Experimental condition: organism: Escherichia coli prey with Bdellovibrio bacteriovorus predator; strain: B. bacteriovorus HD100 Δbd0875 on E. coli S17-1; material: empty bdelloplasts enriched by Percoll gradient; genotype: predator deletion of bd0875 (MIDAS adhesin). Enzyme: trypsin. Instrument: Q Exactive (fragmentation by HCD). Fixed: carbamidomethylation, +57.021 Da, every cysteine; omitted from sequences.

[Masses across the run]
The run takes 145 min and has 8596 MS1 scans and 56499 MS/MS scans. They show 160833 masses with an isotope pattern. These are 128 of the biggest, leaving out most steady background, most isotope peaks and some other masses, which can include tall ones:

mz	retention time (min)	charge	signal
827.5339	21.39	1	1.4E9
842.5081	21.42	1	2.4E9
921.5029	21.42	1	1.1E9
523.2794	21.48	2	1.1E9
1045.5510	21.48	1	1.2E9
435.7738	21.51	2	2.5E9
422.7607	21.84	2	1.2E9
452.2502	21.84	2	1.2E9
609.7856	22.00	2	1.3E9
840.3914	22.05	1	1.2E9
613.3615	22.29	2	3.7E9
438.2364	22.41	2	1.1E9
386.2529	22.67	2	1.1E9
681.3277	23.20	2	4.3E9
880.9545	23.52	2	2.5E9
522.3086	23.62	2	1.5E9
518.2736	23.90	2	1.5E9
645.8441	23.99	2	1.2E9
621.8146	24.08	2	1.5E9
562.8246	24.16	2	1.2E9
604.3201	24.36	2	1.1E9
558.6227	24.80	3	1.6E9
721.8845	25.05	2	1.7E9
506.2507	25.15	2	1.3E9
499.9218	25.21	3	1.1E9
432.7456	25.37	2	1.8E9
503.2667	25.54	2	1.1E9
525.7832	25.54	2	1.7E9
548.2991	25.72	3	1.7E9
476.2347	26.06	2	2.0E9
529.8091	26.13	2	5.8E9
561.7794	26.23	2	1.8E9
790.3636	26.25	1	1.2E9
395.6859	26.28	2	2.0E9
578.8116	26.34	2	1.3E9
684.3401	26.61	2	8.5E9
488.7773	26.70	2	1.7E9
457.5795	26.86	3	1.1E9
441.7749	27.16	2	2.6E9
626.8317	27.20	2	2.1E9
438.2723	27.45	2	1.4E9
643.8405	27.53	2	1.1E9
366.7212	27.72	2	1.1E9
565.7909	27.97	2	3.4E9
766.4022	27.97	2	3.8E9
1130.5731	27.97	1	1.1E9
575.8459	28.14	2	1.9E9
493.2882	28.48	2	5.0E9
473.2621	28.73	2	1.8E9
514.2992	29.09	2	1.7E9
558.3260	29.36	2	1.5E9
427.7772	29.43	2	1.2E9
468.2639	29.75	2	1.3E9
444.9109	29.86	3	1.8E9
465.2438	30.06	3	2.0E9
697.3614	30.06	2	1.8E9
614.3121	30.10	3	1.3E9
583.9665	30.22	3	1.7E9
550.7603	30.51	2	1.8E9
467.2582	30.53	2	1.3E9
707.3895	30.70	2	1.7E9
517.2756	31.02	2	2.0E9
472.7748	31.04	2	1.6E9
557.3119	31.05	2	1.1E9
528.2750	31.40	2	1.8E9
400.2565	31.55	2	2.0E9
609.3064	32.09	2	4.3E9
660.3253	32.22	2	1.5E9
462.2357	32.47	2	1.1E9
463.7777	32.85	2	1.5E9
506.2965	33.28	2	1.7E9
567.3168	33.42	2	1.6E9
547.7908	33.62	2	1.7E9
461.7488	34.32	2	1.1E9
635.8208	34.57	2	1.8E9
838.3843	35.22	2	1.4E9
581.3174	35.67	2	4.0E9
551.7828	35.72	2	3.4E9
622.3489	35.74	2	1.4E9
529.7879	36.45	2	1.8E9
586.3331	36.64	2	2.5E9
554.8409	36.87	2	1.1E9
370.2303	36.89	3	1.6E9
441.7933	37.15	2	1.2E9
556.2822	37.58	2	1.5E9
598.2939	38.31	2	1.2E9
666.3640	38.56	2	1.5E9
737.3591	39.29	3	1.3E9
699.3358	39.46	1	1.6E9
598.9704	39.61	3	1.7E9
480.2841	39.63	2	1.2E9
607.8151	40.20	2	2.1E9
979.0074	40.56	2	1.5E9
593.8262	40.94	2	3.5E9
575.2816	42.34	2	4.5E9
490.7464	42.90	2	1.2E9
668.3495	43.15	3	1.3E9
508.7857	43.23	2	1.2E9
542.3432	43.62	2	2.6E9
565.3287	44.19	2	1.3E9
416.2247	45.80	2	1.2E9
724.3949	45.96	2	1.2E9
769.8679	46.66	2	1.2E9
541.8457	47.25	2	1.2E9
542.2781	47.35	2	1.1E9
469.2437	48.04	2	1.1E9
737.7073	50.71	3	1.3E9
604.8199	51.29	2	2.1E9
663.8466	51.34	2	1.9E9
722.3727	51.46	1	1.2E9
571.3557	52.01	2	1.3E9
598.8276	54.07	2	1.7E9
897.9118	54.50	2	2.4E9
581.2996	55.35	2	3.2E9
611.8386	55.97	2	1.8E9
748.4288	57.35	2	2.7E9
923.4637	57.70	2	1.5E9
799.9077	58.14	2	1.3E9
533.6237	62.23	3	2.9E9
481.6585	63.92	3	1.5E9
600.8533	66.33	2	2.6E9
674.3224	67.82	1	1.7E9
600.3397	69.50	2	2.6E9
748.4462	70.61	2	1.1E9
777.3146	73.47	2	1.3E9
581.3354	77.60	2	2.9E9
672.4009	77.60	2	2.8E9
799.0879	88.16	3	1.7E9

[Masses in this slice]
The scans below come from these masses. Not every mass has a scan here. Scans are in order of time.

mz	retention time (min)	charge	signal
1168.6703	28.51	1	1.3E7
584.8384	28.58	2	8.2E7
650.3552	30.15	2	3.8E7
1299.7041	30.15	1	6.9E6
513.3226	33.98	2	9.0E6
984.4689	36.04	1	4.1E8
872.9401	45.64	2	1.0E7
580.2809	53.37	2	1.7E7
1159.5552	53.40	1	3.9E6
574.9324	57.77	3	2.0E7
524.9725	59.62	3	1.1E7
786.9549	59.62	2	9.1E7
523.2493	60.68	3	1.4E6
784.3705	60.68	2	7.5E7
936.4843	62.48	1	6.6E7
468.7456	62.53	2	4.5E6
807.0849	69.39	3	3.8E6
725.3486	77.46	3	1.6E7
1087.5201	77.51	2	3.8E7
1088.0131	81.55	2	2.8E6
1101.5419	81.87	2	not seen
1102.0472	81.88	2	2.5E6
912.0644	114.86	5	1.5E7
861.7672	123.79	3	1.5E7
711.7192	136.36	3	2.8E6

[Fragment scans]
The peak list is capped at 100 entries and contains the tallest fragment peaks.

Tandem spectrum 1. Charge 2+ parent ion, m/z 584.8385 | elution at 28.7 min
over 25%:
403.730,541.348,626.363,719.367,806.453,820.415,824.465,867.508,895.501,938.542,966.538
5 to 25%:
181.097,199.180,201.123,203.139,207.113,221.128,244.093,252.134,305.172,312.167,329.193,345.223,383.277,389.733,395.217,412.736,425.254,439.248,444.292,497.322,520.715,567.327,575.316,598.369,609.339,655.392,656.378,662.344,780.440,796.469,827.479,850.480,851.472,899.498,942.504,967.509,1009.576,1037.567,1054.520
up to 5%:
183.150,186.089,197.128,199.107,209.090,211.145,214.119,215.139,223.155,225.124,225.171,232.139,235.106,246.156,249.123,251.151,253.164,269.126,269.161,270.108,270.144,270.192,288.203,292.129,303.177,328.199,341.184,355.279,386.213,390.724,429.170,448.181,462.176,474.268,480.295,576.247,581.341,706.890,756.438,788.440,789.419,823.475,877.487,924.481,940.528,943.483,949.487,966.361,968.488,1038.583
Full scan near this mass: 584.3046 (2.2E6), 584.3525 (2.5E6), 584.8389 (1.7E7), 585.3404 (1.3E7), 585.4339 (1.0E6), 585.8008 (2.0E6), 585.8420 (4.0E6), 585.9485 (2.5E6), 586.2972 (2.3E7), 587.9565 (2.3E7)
Peak annotations: 181.097 -> int PT-H2O, 199.107 -> int PT, 203.139 -> y2, 214.119 -> int AAA, 244.093 -> int NE, 252.134 -> int PTA-H2O, 253.164 -> b2-NH3, 270.144 -> int PTA, 270.192 -> b2, 305.172 -> b5-NH3++, 341.184 -> int PTAA, 355.279 -> a3, 383.277 -> b3, 403.730 -> b7-H2O++, 412.736 -> b7++, 439.248 -> b8-H2O++, 480.295 -> b4-NH3, 497.322 -> b4, 598.369 -> a5, 609.339 -> b5-NH3, 626.363 -> b5, 796.469 -> a7, 806.453 -> b7-H2O, 824.465 -> b7, 867.508 -> a8, 877.487 -> b8-H2O, 895.501 -> b8, 938.542 -> a9, 966.538 -> b9, 1009.576 -> a10, 1037.567 -> b10
Best match: RIINEPTAAAL
Certainty: 0.90
Other contenders: RLLNEPTAAAI, 0.05

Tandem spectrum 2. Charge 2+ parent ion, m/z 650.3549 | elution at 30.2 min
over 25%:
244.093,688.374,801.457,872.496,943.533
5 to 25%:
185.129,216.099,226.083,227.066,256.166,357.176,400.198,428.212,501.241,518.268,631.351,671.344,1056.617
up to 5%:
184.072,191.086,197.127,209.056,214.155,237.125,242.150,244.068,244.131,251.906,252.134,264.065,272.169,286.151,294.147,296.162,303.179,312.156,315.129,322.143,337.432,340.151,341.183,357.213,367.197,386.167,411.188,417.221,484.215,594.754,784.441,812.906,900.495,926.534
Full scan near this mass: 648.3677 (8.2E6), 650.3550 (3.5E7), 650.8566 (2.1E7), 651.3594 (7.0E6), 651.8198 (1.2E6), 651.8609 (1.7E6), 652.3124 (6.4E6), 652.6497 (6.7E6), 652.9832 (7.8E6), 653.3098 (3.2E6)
Peak annotations: 185.129 -> int IA, 214.155 -> int QI-CO, 216.099 -> a2, 226.083 -> b2-H2O, 227.066 -> b2-NH3, 242.150 -> int QI, 244.093 -> b2, 256.166 -> int IAA, 286.151 -> y2-NH3, 303.179 -> y2, 340.151 -> b3-NH3, 357.176 -> b3, 400.198 -> y3-NH3, 411.188 -> b4-NH3, 417.221 -> y3, 428.212 -> b4, 501.241 -> y4-NH3, 518.268 -> y4, 631.351 -> y5, 671.344 -> y6-NH3, 688.374 -> y6, 801.457 -> y7, 872.496 -> y8, 943.533 -> y9, 1056.617 -> y10
Best match: DQIAAIGITNQR
Certainty: 0.99

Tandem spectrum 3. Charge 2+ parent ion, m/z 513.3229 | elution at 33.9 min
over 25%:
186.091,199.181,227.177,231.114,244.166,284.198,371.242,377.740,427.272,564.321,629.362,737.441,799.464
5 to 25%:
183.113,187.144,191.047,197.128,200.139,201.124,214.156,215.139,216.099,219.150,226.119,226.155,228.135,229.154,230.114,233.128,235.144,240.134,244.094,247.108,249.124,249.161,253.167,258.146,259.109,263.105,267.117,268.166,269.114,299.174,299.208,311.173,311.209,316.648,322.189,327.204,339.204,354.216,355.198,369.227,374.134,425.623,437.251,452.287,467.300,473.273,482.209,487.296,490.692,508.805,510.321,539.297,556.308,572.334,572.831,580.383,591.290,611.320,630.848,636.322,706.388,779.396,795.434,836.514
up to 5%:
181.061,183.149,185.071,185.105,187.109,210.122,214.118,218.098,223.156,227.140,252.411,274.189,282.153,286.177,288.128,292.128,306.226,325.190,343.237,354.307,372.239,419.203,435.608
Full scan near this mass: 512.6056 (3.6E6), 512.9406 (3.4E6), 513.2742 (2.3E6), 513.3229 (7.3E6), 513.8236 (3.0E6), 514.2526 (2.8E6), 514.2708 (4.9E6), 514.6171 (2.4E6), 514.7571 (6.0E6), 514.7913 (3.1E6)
Peak annotations: 199.181 -> a2, 226.155 -> y2-H2O, 227.140 -> y2-NH3, 227.177 -> b2, 228.135 -> int GLG, 240.134 -> int GVT-H2O, 244.166 -> y2, 258.146 -> int GVT, 284.198 -> b3, 327.204 -> int GLGV, 354.216 -> y3-H2O, 355.198 -> y3-NH3, 473.273 -> y4, 572.334 -> y5, 629.362 -> y6, 799.464 -> y8
Best match: LLGLGVTQPK
Certainty: 0.99

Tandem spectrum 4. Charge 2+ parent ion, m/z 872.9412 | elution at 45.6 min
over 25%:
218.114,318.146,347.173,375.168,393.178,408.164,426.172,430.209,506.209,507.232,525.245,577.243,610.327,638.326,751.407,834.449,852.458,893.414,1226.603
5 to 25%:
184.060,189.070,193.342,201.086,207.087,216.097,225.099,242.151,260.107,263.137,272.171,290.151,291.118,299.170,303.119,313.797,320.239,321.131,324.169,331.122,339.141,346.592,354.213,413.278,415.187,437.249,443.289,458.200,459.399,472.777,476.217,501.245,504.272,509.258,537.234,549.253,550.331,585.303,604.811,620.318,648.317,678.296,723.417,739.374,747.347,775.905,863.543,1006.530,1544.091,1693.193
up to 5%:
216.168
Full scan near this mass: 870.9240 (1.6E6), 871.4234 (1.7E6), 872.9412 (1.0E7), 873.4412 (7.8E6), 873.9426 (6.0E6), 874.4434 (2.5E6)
Peak annotations: 189.070 -> int GM, 201.086 -> y2-NH3, 207.087 -> int SH-H2O, 218.114 -> y2, 225.099 -> int SH, 242.151 -> int AVA, 260.107 -> int GMA, 299.170 -> y3-H2O, 318.146 -> int PGY, 321.131 -> b3-H2O, 324.169 -> int HSV, 339.141 -> b3, 375.168 -> int PGYG, 408.164 -> b4-H2O, 413.278 -> int SVII, 426.172 -> b4, 437.249 -> int HSVI, 506.209 -> int PGYGM, 507.232 -> b5-H2O, 525.245 -> b5, 577.243 -> int PGYGMA, 585.303 -> b11++, 604.811 -> b12-H2O++, 610.327 -> a6, 620.318 -> b6-H2O, 638.326 -> b6, 723.417 -> a7, 751.407 -> b7, 834.449 -> b8-H2O, 852.458 -> b8, 893.414 -> y9, 1006.530 -> b10, 1226.603 -> b12
Best match: NSHSVIITPGYGMAVAQ
Certainty: 0.99

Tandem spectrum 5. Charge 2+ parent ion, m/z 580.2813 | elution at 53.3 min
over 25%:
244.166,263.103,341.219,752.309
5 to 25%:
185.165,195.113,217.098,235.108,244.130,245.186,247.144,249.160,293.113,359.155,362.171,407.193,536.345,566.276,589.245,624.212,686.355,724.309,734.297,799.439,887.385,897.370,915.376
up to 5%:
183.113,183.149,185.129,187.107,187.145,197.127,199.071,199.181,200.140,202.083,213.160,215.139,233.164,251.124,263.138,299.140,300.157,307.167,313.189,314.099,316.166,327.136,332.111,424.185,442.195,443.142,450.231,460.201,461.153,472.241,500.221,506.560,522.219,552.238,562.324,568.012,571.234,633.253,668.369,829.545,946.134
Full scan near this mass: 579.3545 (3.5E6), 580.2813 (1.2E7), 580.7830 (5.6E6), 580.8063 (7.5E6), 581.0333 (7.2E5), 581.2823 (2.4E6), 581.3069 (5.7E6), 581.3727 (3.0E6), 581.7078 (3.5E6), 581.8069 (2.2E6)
Peak annotations: 244.130 -> b2, 245.186 -> y2, 314.099 -> int DDT-H2O, 332.111 -> int DDT, 359.155 -> b3, 442.195 -> b4-H2O, 460.201 -> b4, 461.153 -> int DDTE, 571.234 -> b5-H2O, 589.245 -> b5, 734.297 -> b6-H2O, 752.309 -> b6, 897.370 -> b7-H2O, 915.376 -> b7
Best match: KDDTEYYLL
Certainty: 0.99

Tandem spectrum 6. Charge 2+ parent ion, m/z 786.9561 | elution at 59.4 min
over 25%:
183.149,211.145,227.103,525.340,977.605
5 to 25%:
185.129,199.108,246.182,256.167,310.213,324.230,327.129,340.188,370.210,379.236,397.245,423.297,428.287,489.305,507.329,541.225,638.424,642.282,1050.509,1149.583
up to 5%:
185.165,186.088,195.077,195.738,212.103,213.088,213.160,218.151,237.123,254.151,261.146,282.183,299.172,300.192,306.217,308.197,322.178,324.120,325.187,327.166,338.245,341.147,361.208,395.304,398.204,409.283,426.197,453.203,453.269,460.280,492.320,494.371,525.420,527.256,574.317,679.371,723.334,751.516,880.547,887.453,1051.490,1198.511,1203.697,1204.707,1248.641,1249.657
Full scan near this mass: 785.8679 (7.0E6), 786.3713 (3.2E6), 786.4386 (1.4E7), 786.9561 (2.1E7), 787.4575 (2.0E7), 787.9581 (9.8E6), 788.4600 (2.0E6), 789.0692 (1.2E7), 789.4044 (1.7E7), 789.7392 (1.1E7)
Peak annotations: 185.129 -> b2, 218.151 -> y2, 256.167 -> b3, 282.183 -> int PLA, 299.172 -> int LAN, 308.197 -> int LPP, 322.178 -> int PEI-H2O, 324.230 -> int ILP, 340.188 -> int PEI, 341.147 -> int NPE, 370.210 -> b4, 379.236 -> int PPLA, 428.287 -> y4, 453.269 -> int PEIL, 489.305 -> y9++, 525.340 -> y5, 638.424 -> y6, 679.371 -> int PEPEIL, 751.516 -> y7, 880.547 -> y8, 977.605 -> y9, 1203.697 -> y11, 1204.707 -> y11 M+1
Best match: ALANPEPEILPPLAK
Certainty: 0.99

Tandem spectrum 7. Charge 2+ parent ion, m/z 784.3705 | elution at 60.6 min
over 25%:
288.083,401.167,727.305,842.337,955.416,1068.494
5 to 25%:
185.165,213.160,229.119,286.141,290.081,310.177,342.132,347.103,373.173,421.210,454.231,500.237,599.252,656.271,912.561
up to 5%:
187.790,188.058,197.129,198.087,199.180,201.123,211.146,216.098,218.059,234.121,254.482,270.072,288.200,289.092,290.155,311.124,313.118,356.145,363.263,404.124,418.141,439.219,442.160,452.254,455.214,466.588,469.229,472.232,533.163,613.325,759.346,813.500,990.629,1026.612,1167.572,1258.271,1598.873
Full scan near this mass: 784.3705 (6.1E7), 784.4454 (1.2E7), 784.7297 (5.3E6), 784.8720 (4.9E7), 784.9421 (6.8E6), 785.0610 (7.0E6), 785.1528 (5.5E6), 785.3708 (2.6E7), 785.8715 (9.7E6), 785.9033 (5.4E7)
Peak annotations: 185.165 -> int LV-CO, 201.123 -> int DL-CO, 213.160 -> int LV, 218.059 -> int GC, 229.119 -> int DL, 270.072 -> b3-H2O, 286.141 -> int GDL, 288.083 -> b3, 290.081 -> int CE, 310.177 -> y2, 347.103 -> int GCE, 373.173 -> a4, 401.167 -> b4, 404.124 -> int DAGC, 418.141 -> int AGCE, 421.210 -> y3-H2O, 439.219 -> y3, 500.237 -> b5, 599.252 -> y4, 613.325 -> b6, 656.271 -> y5, 727.305 -> y6, 842.337 -> y7, 955.416 -> y8, 1068.494 -> y9, 1167.572 -> y10
Best match: DGDLVLIDAGCEYK
Certainty: 0.99

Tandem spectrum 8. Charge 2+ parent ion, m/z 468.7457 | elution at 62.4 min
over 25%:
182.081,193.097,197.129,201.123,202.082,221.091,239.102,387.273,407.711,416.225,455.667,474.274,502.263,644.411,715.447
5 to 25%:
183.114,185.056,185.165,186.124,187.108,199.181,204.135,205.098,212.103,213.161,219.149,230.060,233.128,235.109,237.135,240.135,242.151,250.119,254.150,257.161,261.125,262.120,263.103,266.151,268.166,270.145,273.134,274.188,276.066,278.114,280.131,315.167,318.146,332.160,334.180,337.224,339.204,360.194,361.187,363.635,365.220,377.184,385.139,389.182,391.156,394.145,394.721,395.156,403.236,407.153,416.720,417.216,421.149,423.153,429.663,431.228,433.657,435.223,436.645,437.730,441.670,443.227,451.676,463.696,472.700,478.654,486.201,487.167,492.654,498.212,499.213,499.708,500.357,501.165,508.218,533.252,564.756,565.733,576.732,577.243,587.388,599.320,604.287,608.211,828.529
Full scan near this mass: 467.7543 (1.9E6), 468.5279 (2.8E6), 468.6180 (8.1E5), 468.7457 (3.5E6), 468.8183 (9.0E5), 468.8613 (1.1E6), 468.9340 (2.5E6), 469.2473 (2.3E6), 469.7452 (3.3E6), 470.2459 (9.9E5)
Peak annotations: 182.081 -> y1, 193.097 -> a2, 221.091 -> b2, 239.102 -> y2, 334.180 -> b3, 403.236 -> a4, 417.216 -> y4-H2O, 431.228 -> b4, 435.223 -> y4, 474.274 -> a5, 502.263 -> b5, 599.320 -> b6
Best match: YGLPAPVGY
Certainty: 0.99

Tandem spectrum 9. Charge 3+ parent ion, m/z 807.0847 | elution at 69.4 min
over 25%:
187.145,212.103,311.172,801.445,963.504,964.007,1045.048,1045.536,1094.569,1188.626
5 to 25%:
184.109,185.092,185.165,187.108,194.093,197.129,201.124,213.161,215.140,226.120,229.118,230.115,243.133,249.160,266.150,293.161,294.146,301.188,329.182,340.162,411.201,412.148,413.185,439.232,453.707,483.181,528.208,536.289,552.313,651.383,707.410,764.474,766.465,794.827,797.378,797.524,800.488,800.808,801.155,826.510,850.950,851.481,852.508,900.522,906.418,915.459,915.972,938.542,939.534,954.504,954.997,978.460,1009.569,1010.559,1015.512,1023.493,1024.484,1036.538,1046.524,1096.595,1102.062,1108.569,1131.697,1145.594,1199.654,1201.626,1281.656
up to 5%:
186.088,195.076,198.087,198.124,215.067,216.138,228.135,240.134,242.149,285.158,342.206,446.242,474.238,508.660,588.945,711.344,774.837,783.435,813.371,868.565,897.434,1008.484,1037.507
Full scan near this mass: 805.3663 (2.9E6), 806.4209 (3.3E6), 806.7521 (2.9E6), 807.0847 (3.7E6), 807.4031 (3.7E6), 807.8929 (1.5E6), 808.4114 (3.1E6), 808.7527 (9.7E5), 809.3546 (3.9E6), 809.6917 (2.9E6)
Peak annotations: nothing assigned
Best match: no confident match

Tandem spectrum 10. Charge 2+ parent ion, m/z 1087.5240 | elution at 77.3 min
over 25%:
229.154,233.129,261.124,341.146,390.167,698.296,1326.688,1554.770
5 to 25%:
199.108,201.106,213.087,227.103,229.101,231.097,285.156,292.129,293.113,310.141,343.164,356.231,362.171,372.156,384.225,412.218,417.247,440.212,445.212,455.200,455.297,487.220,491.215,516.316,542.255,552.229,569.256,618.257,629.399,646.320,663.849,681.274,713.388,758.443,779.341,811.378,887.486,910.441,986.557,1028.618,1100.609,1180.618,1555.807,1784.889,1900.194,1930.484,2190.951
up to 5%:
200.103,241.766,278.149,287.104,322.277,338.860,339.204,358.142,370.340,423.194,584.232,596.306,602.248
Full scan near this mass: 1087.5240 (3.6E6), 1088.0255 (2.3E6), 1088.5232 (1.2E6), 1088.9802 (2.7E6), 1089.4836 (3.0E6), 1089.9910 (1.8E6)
Peak annotations: 213.087 -> b2-H2O, 231.097 -> b2, 310.141 -> b3-H2O, 341.146 -> int PEN, 343.164 -> int ENV, 358.142 -> int EPM, 362.171 -> int TPY, 372.156 -> int PYE-H2O, 390.167 -> int PYE, 417.247 -> y4, 440.212 -> int PENV, 455.200 -> int EPMP, 487.220 -> int PYEP, 491.215 -> b4, 516.316 -> y5, 569.256 -> int PENVE, 602.248 -> b5-H2O, 618.257 -> int PYEPM, 629.399 -> y6, 663.849 -> y12++, 758.443 -> y7, 887.486 -> y8, 986.557 -> y9, 1100.609 -> y10, 1326.688 -> y12, 1554.770 -> y14
Best match: ETPYEPMPENVEEIVAQAK
Certainty: 0.99

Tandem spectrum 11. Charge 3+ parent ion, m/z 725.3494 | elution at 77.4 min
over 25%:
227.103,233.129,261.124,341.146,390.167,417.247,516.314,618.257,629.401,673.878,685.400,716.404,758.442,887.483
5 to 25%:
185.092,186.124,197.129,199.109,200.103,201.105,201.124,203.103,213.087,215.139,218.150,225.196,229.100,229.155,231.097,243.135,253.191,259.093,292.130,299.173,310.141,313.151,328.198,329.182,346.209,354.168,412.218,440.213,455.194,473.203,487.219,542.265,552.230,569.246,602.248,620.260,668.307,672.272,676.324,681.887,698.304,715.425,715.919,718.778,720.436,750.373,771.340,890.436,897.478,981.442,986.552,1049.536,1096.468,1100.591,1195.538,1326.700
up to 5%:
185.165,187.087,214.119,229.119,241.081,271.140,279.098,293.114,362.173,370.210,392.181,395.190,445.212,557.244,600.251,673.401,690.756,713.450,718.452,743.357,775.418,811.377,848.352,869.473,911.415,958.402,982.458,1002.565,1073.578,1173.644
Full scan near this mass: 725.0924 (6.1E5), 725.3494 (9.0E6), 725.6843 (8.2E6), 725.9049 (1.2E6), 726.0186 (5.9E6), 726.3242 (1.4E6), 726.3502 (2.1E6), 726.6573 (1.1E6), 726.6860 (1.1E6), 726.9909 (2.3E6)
Same neutral mass as scan 10, in a different charge state and at about the same time. Shared peaks include scan 10's y4, y5, y6, y7, y8, y9, y10 and y12.
Peak annotations: 201.124 -> y2-NH3, 203.103 -> a2, 213.087 -> b2-H2O, 218.150 -> y2, 231.097 -> b2, 271.140 -> int AQA, 299.173 -> int VAQ, 310.141 -> b3-H2O, 328.198 -> y3-H2O, 329.182 -> y3-NH3, 341.146 -> int PEN, 346.209 -> y3, 362.173 -> int TPY, 370.210 -> int VAQA, 390.167 -> int PYE, 417.247 -> y4, 440.213 -> int PENV, 455.194 -> int EPMP, 473.203 -> b4-H2O, 487.219 -> int PYEP, 516.314 -> y5, 602.248 -> b5-H2O, 618.257 -> int PYEPM, 620.260 -> b5, 629.401 -> y6, 668.307 -> int PMPENV, 698.304 -> int PENVEE, 758.442 -> y7, 848.352 -> b7, 869.473 -> y8-H2O, 887.483 -> y8, 986.552 -> y9, 1100.591 -> y10, 1326.700 -> y12
Best match: ETPYEPMPENVEEIVAQAK
Certainty: 0.99

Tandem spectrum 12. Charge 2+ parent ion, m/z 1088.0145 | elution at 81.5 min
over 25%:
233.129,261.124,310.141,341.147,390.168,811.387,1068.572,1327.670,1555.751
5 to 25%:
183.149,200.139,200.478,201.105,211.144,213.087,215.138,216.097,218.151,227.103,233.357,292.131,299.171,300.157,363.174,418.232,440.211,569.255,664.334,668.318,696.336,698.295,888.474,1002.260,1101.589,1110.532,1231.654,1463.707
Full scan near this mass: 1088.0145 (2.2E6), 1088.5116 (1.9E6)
Relative to scan 10, the neutral mass is about 0.98 Da heavier. Moved by the same mass, divided by the ion's charge: that scan's y4 to 418.232, y8 to 888.474, y10 to 1101.589, y12 to 1327.670, y12++ to 664.334.
Peak annotations: 200.139 -> y2-H2O, 213.087 -> b2-H2O, 218.151 -> y2, 300.157 -> a3, 310.141 -> b3-H2O, 341.147 -> int PEN, 390.168 -> int PYE, 418.232 -> y4, 569.255 -> int PENVE, 664.334 -> y12++, 888.474 -> y8, 1101.589 -> y10, 1327.670 -> y12, 1555.751 -> y14
Best match: ETPYEPMPENVEEIVAQ(+0.98)AK
Certainty: 0.90

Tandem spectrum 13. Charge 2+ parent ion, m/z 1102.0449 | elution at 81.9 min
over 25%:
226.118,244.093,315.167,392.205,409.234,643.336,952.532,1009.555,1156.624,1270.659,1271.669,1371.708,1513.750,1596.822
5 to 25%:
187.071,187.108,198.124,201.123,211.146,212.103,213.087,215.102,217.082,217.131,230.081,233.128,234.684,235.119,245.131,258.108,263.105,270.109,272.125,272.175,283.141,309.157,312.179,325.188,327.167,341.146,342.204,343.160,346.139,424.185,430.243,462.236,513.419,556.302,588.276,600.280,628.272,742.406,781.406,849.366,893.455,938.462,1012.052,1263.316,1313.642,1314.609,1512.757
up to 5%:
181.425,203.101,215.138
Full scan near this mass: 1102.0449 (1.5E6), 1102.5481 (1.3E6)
Peak annotations: 187.108 -> int VS, 198.124 -> int PQ-CO, 211.146 -> int PL, 213.087 -> int DP, 215.102 -> int DV, 226.118 -> int PQ, 235.119 -> int PH, 244.093 -> b3, 272.125 -> int GDV, 309.157 -> int PQT-H2O, 312.179 -> y2, 315.167 -> a4, 327.167 -> int PQT, 341.146 -> int DPQ, 343.160 -> b4, 392.205 -> y3-NH3, 409.234 -> y3, 556.302 -> y4, 588.276 -> int PQTNF, 643.336 -> y5, 742.406 -> y6, 952.532 -> y8, 1009.555 -> y9, 1156.624 -> y10, 1270.659 -> y11, 1271.669 -> y11 M+1, 1371.708 -> y12, 1596.822 -> y14
Best match: AGDVFDPQTNFGPLVSFPHR via the M+2 peak
Certainty: 0.99

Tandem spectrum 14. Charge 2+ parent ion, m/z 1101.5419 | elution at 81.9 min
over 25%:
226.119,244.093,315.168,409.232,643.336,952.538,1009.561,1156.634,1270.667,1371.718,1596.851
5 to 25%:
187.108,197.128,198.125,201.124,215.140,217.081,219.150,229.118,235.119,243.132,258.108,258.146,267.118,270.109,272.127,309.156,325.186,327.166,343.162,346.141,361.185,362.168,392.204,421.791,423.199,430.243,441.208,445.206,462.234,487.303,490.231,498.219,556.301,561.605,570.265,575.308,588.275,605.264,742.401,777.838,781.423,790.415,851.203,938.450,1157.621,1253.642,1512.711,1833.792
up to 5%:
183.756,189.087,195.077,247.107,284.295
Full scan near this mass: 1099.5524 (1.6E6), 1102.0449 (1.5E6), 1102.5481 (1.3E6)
Peak annotations: 187.108 -> int VS, 198.125 -> int PQ-CO, 226.119 -> int PQ, 235.119 -> int PH, 244.093 -> b3, 272.127 -> int GDV, 309.156 -> int PQT-H2O, 315.168 -> a4, 327.166 -> int PQT, 343.162 -> b4, 392.204 -> y3-NH3, 409.232 -> y3, 441.208 -> int PQTN, 462.234 -> a5, 490.231 -> b5, 556.301 -> y4, 588.275 -> int PQTNF, 605.264 -> b6, 643.336 -> y5, 742.401 -> y6, 790.415 -> y14-NH3++, 952.538 -> y8, 1009.561 -> y9, 1156.634 -> y10, 1253.642 -> y11-NH3, 1270.667 -> y11, 1371.718 -> y12, 1596.851 -> y14
Best match: AGDVFDPQTNFGPLVSFPHR via the M+1 peak
Certainty: 0.99

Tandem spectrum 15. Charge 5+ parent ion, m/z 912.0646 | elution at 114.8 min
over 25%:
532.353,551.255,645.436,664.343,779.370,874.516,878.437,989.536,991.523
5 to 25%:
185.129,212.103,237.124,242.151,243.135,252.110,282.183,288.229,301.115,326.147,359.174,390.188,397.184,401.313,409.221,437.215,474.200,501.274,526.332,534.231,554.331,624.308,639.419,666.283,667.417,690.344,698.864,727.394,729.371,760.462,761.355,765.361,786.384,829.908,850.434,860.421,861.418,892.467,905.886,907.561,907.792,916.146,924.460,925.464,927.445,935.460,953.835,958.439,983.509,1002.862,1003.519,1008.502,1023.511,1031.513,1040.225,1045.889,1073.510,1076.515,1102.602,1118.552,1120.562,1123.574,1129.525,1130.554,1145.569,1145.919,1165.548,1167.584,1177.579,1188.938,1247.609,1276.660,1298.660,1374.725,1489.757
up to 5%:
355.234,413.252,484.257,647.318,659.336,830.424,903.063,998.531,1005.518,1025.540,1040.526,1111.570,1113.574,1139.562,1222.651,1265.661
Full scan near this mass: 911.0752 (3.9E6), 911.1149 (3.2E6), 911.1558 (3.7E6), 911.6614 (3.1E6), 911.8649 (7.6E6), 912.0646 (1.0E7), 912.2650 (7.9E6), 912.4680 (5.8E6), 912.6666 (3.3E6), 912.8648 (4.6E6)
Peak annotations: nothing assigned
Best match: unidentified

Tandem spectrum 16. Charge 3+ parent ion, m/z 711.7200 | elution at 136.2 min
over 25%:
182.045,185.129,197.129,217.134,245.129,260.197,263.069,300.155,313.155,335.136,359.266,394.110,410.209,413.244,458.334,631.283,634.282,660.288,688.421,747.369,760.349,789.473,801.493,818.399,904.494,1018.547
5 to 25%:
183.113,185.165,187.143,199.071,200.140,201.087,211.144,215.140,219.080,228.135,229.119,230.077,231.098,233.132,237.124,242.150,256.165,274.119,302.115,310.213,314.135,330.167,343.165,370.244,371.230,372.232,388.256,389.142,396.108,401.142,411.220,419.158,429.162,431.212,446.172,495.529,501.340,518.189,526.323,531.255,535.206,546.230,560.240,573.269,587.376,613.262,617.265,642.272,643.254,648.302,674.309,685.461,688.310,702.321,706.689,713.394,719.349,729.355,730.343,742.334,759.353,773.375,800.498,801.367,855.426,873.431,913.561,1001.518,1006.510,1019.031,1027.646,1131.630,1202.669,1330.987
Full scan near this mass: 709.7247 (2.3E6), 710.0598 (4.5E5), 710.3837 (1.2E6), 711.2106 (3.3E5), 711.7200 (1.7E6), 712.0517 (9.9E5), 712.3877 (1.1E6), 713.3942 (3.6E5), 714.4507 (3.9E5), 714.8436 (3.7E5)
Peak annotations: 256.165 -> int AIA, 260.197 -> y2, 300.155 -> b3, 330.167 -> int TEV, 335.136 -> int NGY, 343.165 -> int LND, 359.266 -> y3, 431.212 -> int TTEV, 458.334 -> y4, 587.376 -> y5, 617.265 -> b6-NH3, 634.282 -> b6, 688.421 -> y6, 729.355 -> b7-H2O, 730.343 -> b7-NH3, 747.369 -> b7, 789.473 -> y7, 801.367 -> b8-NH3, 818.399 -> b8, 904.494 -> y8, 1001.518 -> y9-NH3, 1018.547 -> y9, 1131.630 -> y10, 1202.669 -> y11
Best match: VAENGYIAIALNDTTEVVIK
Certainty: 0.99

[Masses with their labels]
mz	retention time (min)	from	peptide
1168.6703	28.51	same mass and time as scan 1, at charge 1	RIINEPTAAAL
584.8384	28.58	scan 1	RIINEPTAAAL
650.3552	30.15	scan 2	DQIAAIGITNQR
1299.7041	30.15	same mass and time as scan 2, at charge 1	DQIAAIGITNQR
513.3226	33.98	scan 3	LLGLGVTQPK
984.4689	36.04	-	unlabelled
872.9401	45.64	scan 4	NSHSVIITPGYGMAVAQ
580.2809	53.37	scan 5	KDDTEYYLL
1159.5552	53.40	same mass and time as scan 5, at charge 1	KDDTEYYLL
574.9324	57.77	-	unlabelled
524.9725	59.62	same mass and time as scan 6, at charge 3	ALANPEPEILPPLAK
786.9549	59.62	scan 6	ALANPEPEILPPLAK
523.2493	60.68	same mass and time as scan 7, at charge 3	DGDLVLIDAGCEYK
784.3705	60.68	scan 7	DGDLVLIDAGCEYK
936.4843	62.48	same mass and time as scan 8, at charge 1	YGLPAPVGY
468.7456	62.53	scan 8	YGLPAPVGY
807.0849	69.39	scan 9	unlabelled
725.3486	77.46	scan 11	ETPYEPMPENVEEIVAQAK
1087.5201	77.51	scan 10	ETPYEPMPENVEEIVAQAK
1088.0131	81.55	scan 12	ETPYEPMPENVEEIVAQ(+0.98)AK
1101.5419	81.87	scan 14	AGDVFDPQTNFGPLVSFPHR via the M+1 peak
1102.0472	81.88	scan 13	AGDVFDPQTNFGPLVSFPHR via the M+2 peak
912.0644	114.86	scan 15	unlabelled
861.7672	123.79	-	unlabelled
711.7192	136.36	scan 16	VAENGYIAIALNDTTEVVIK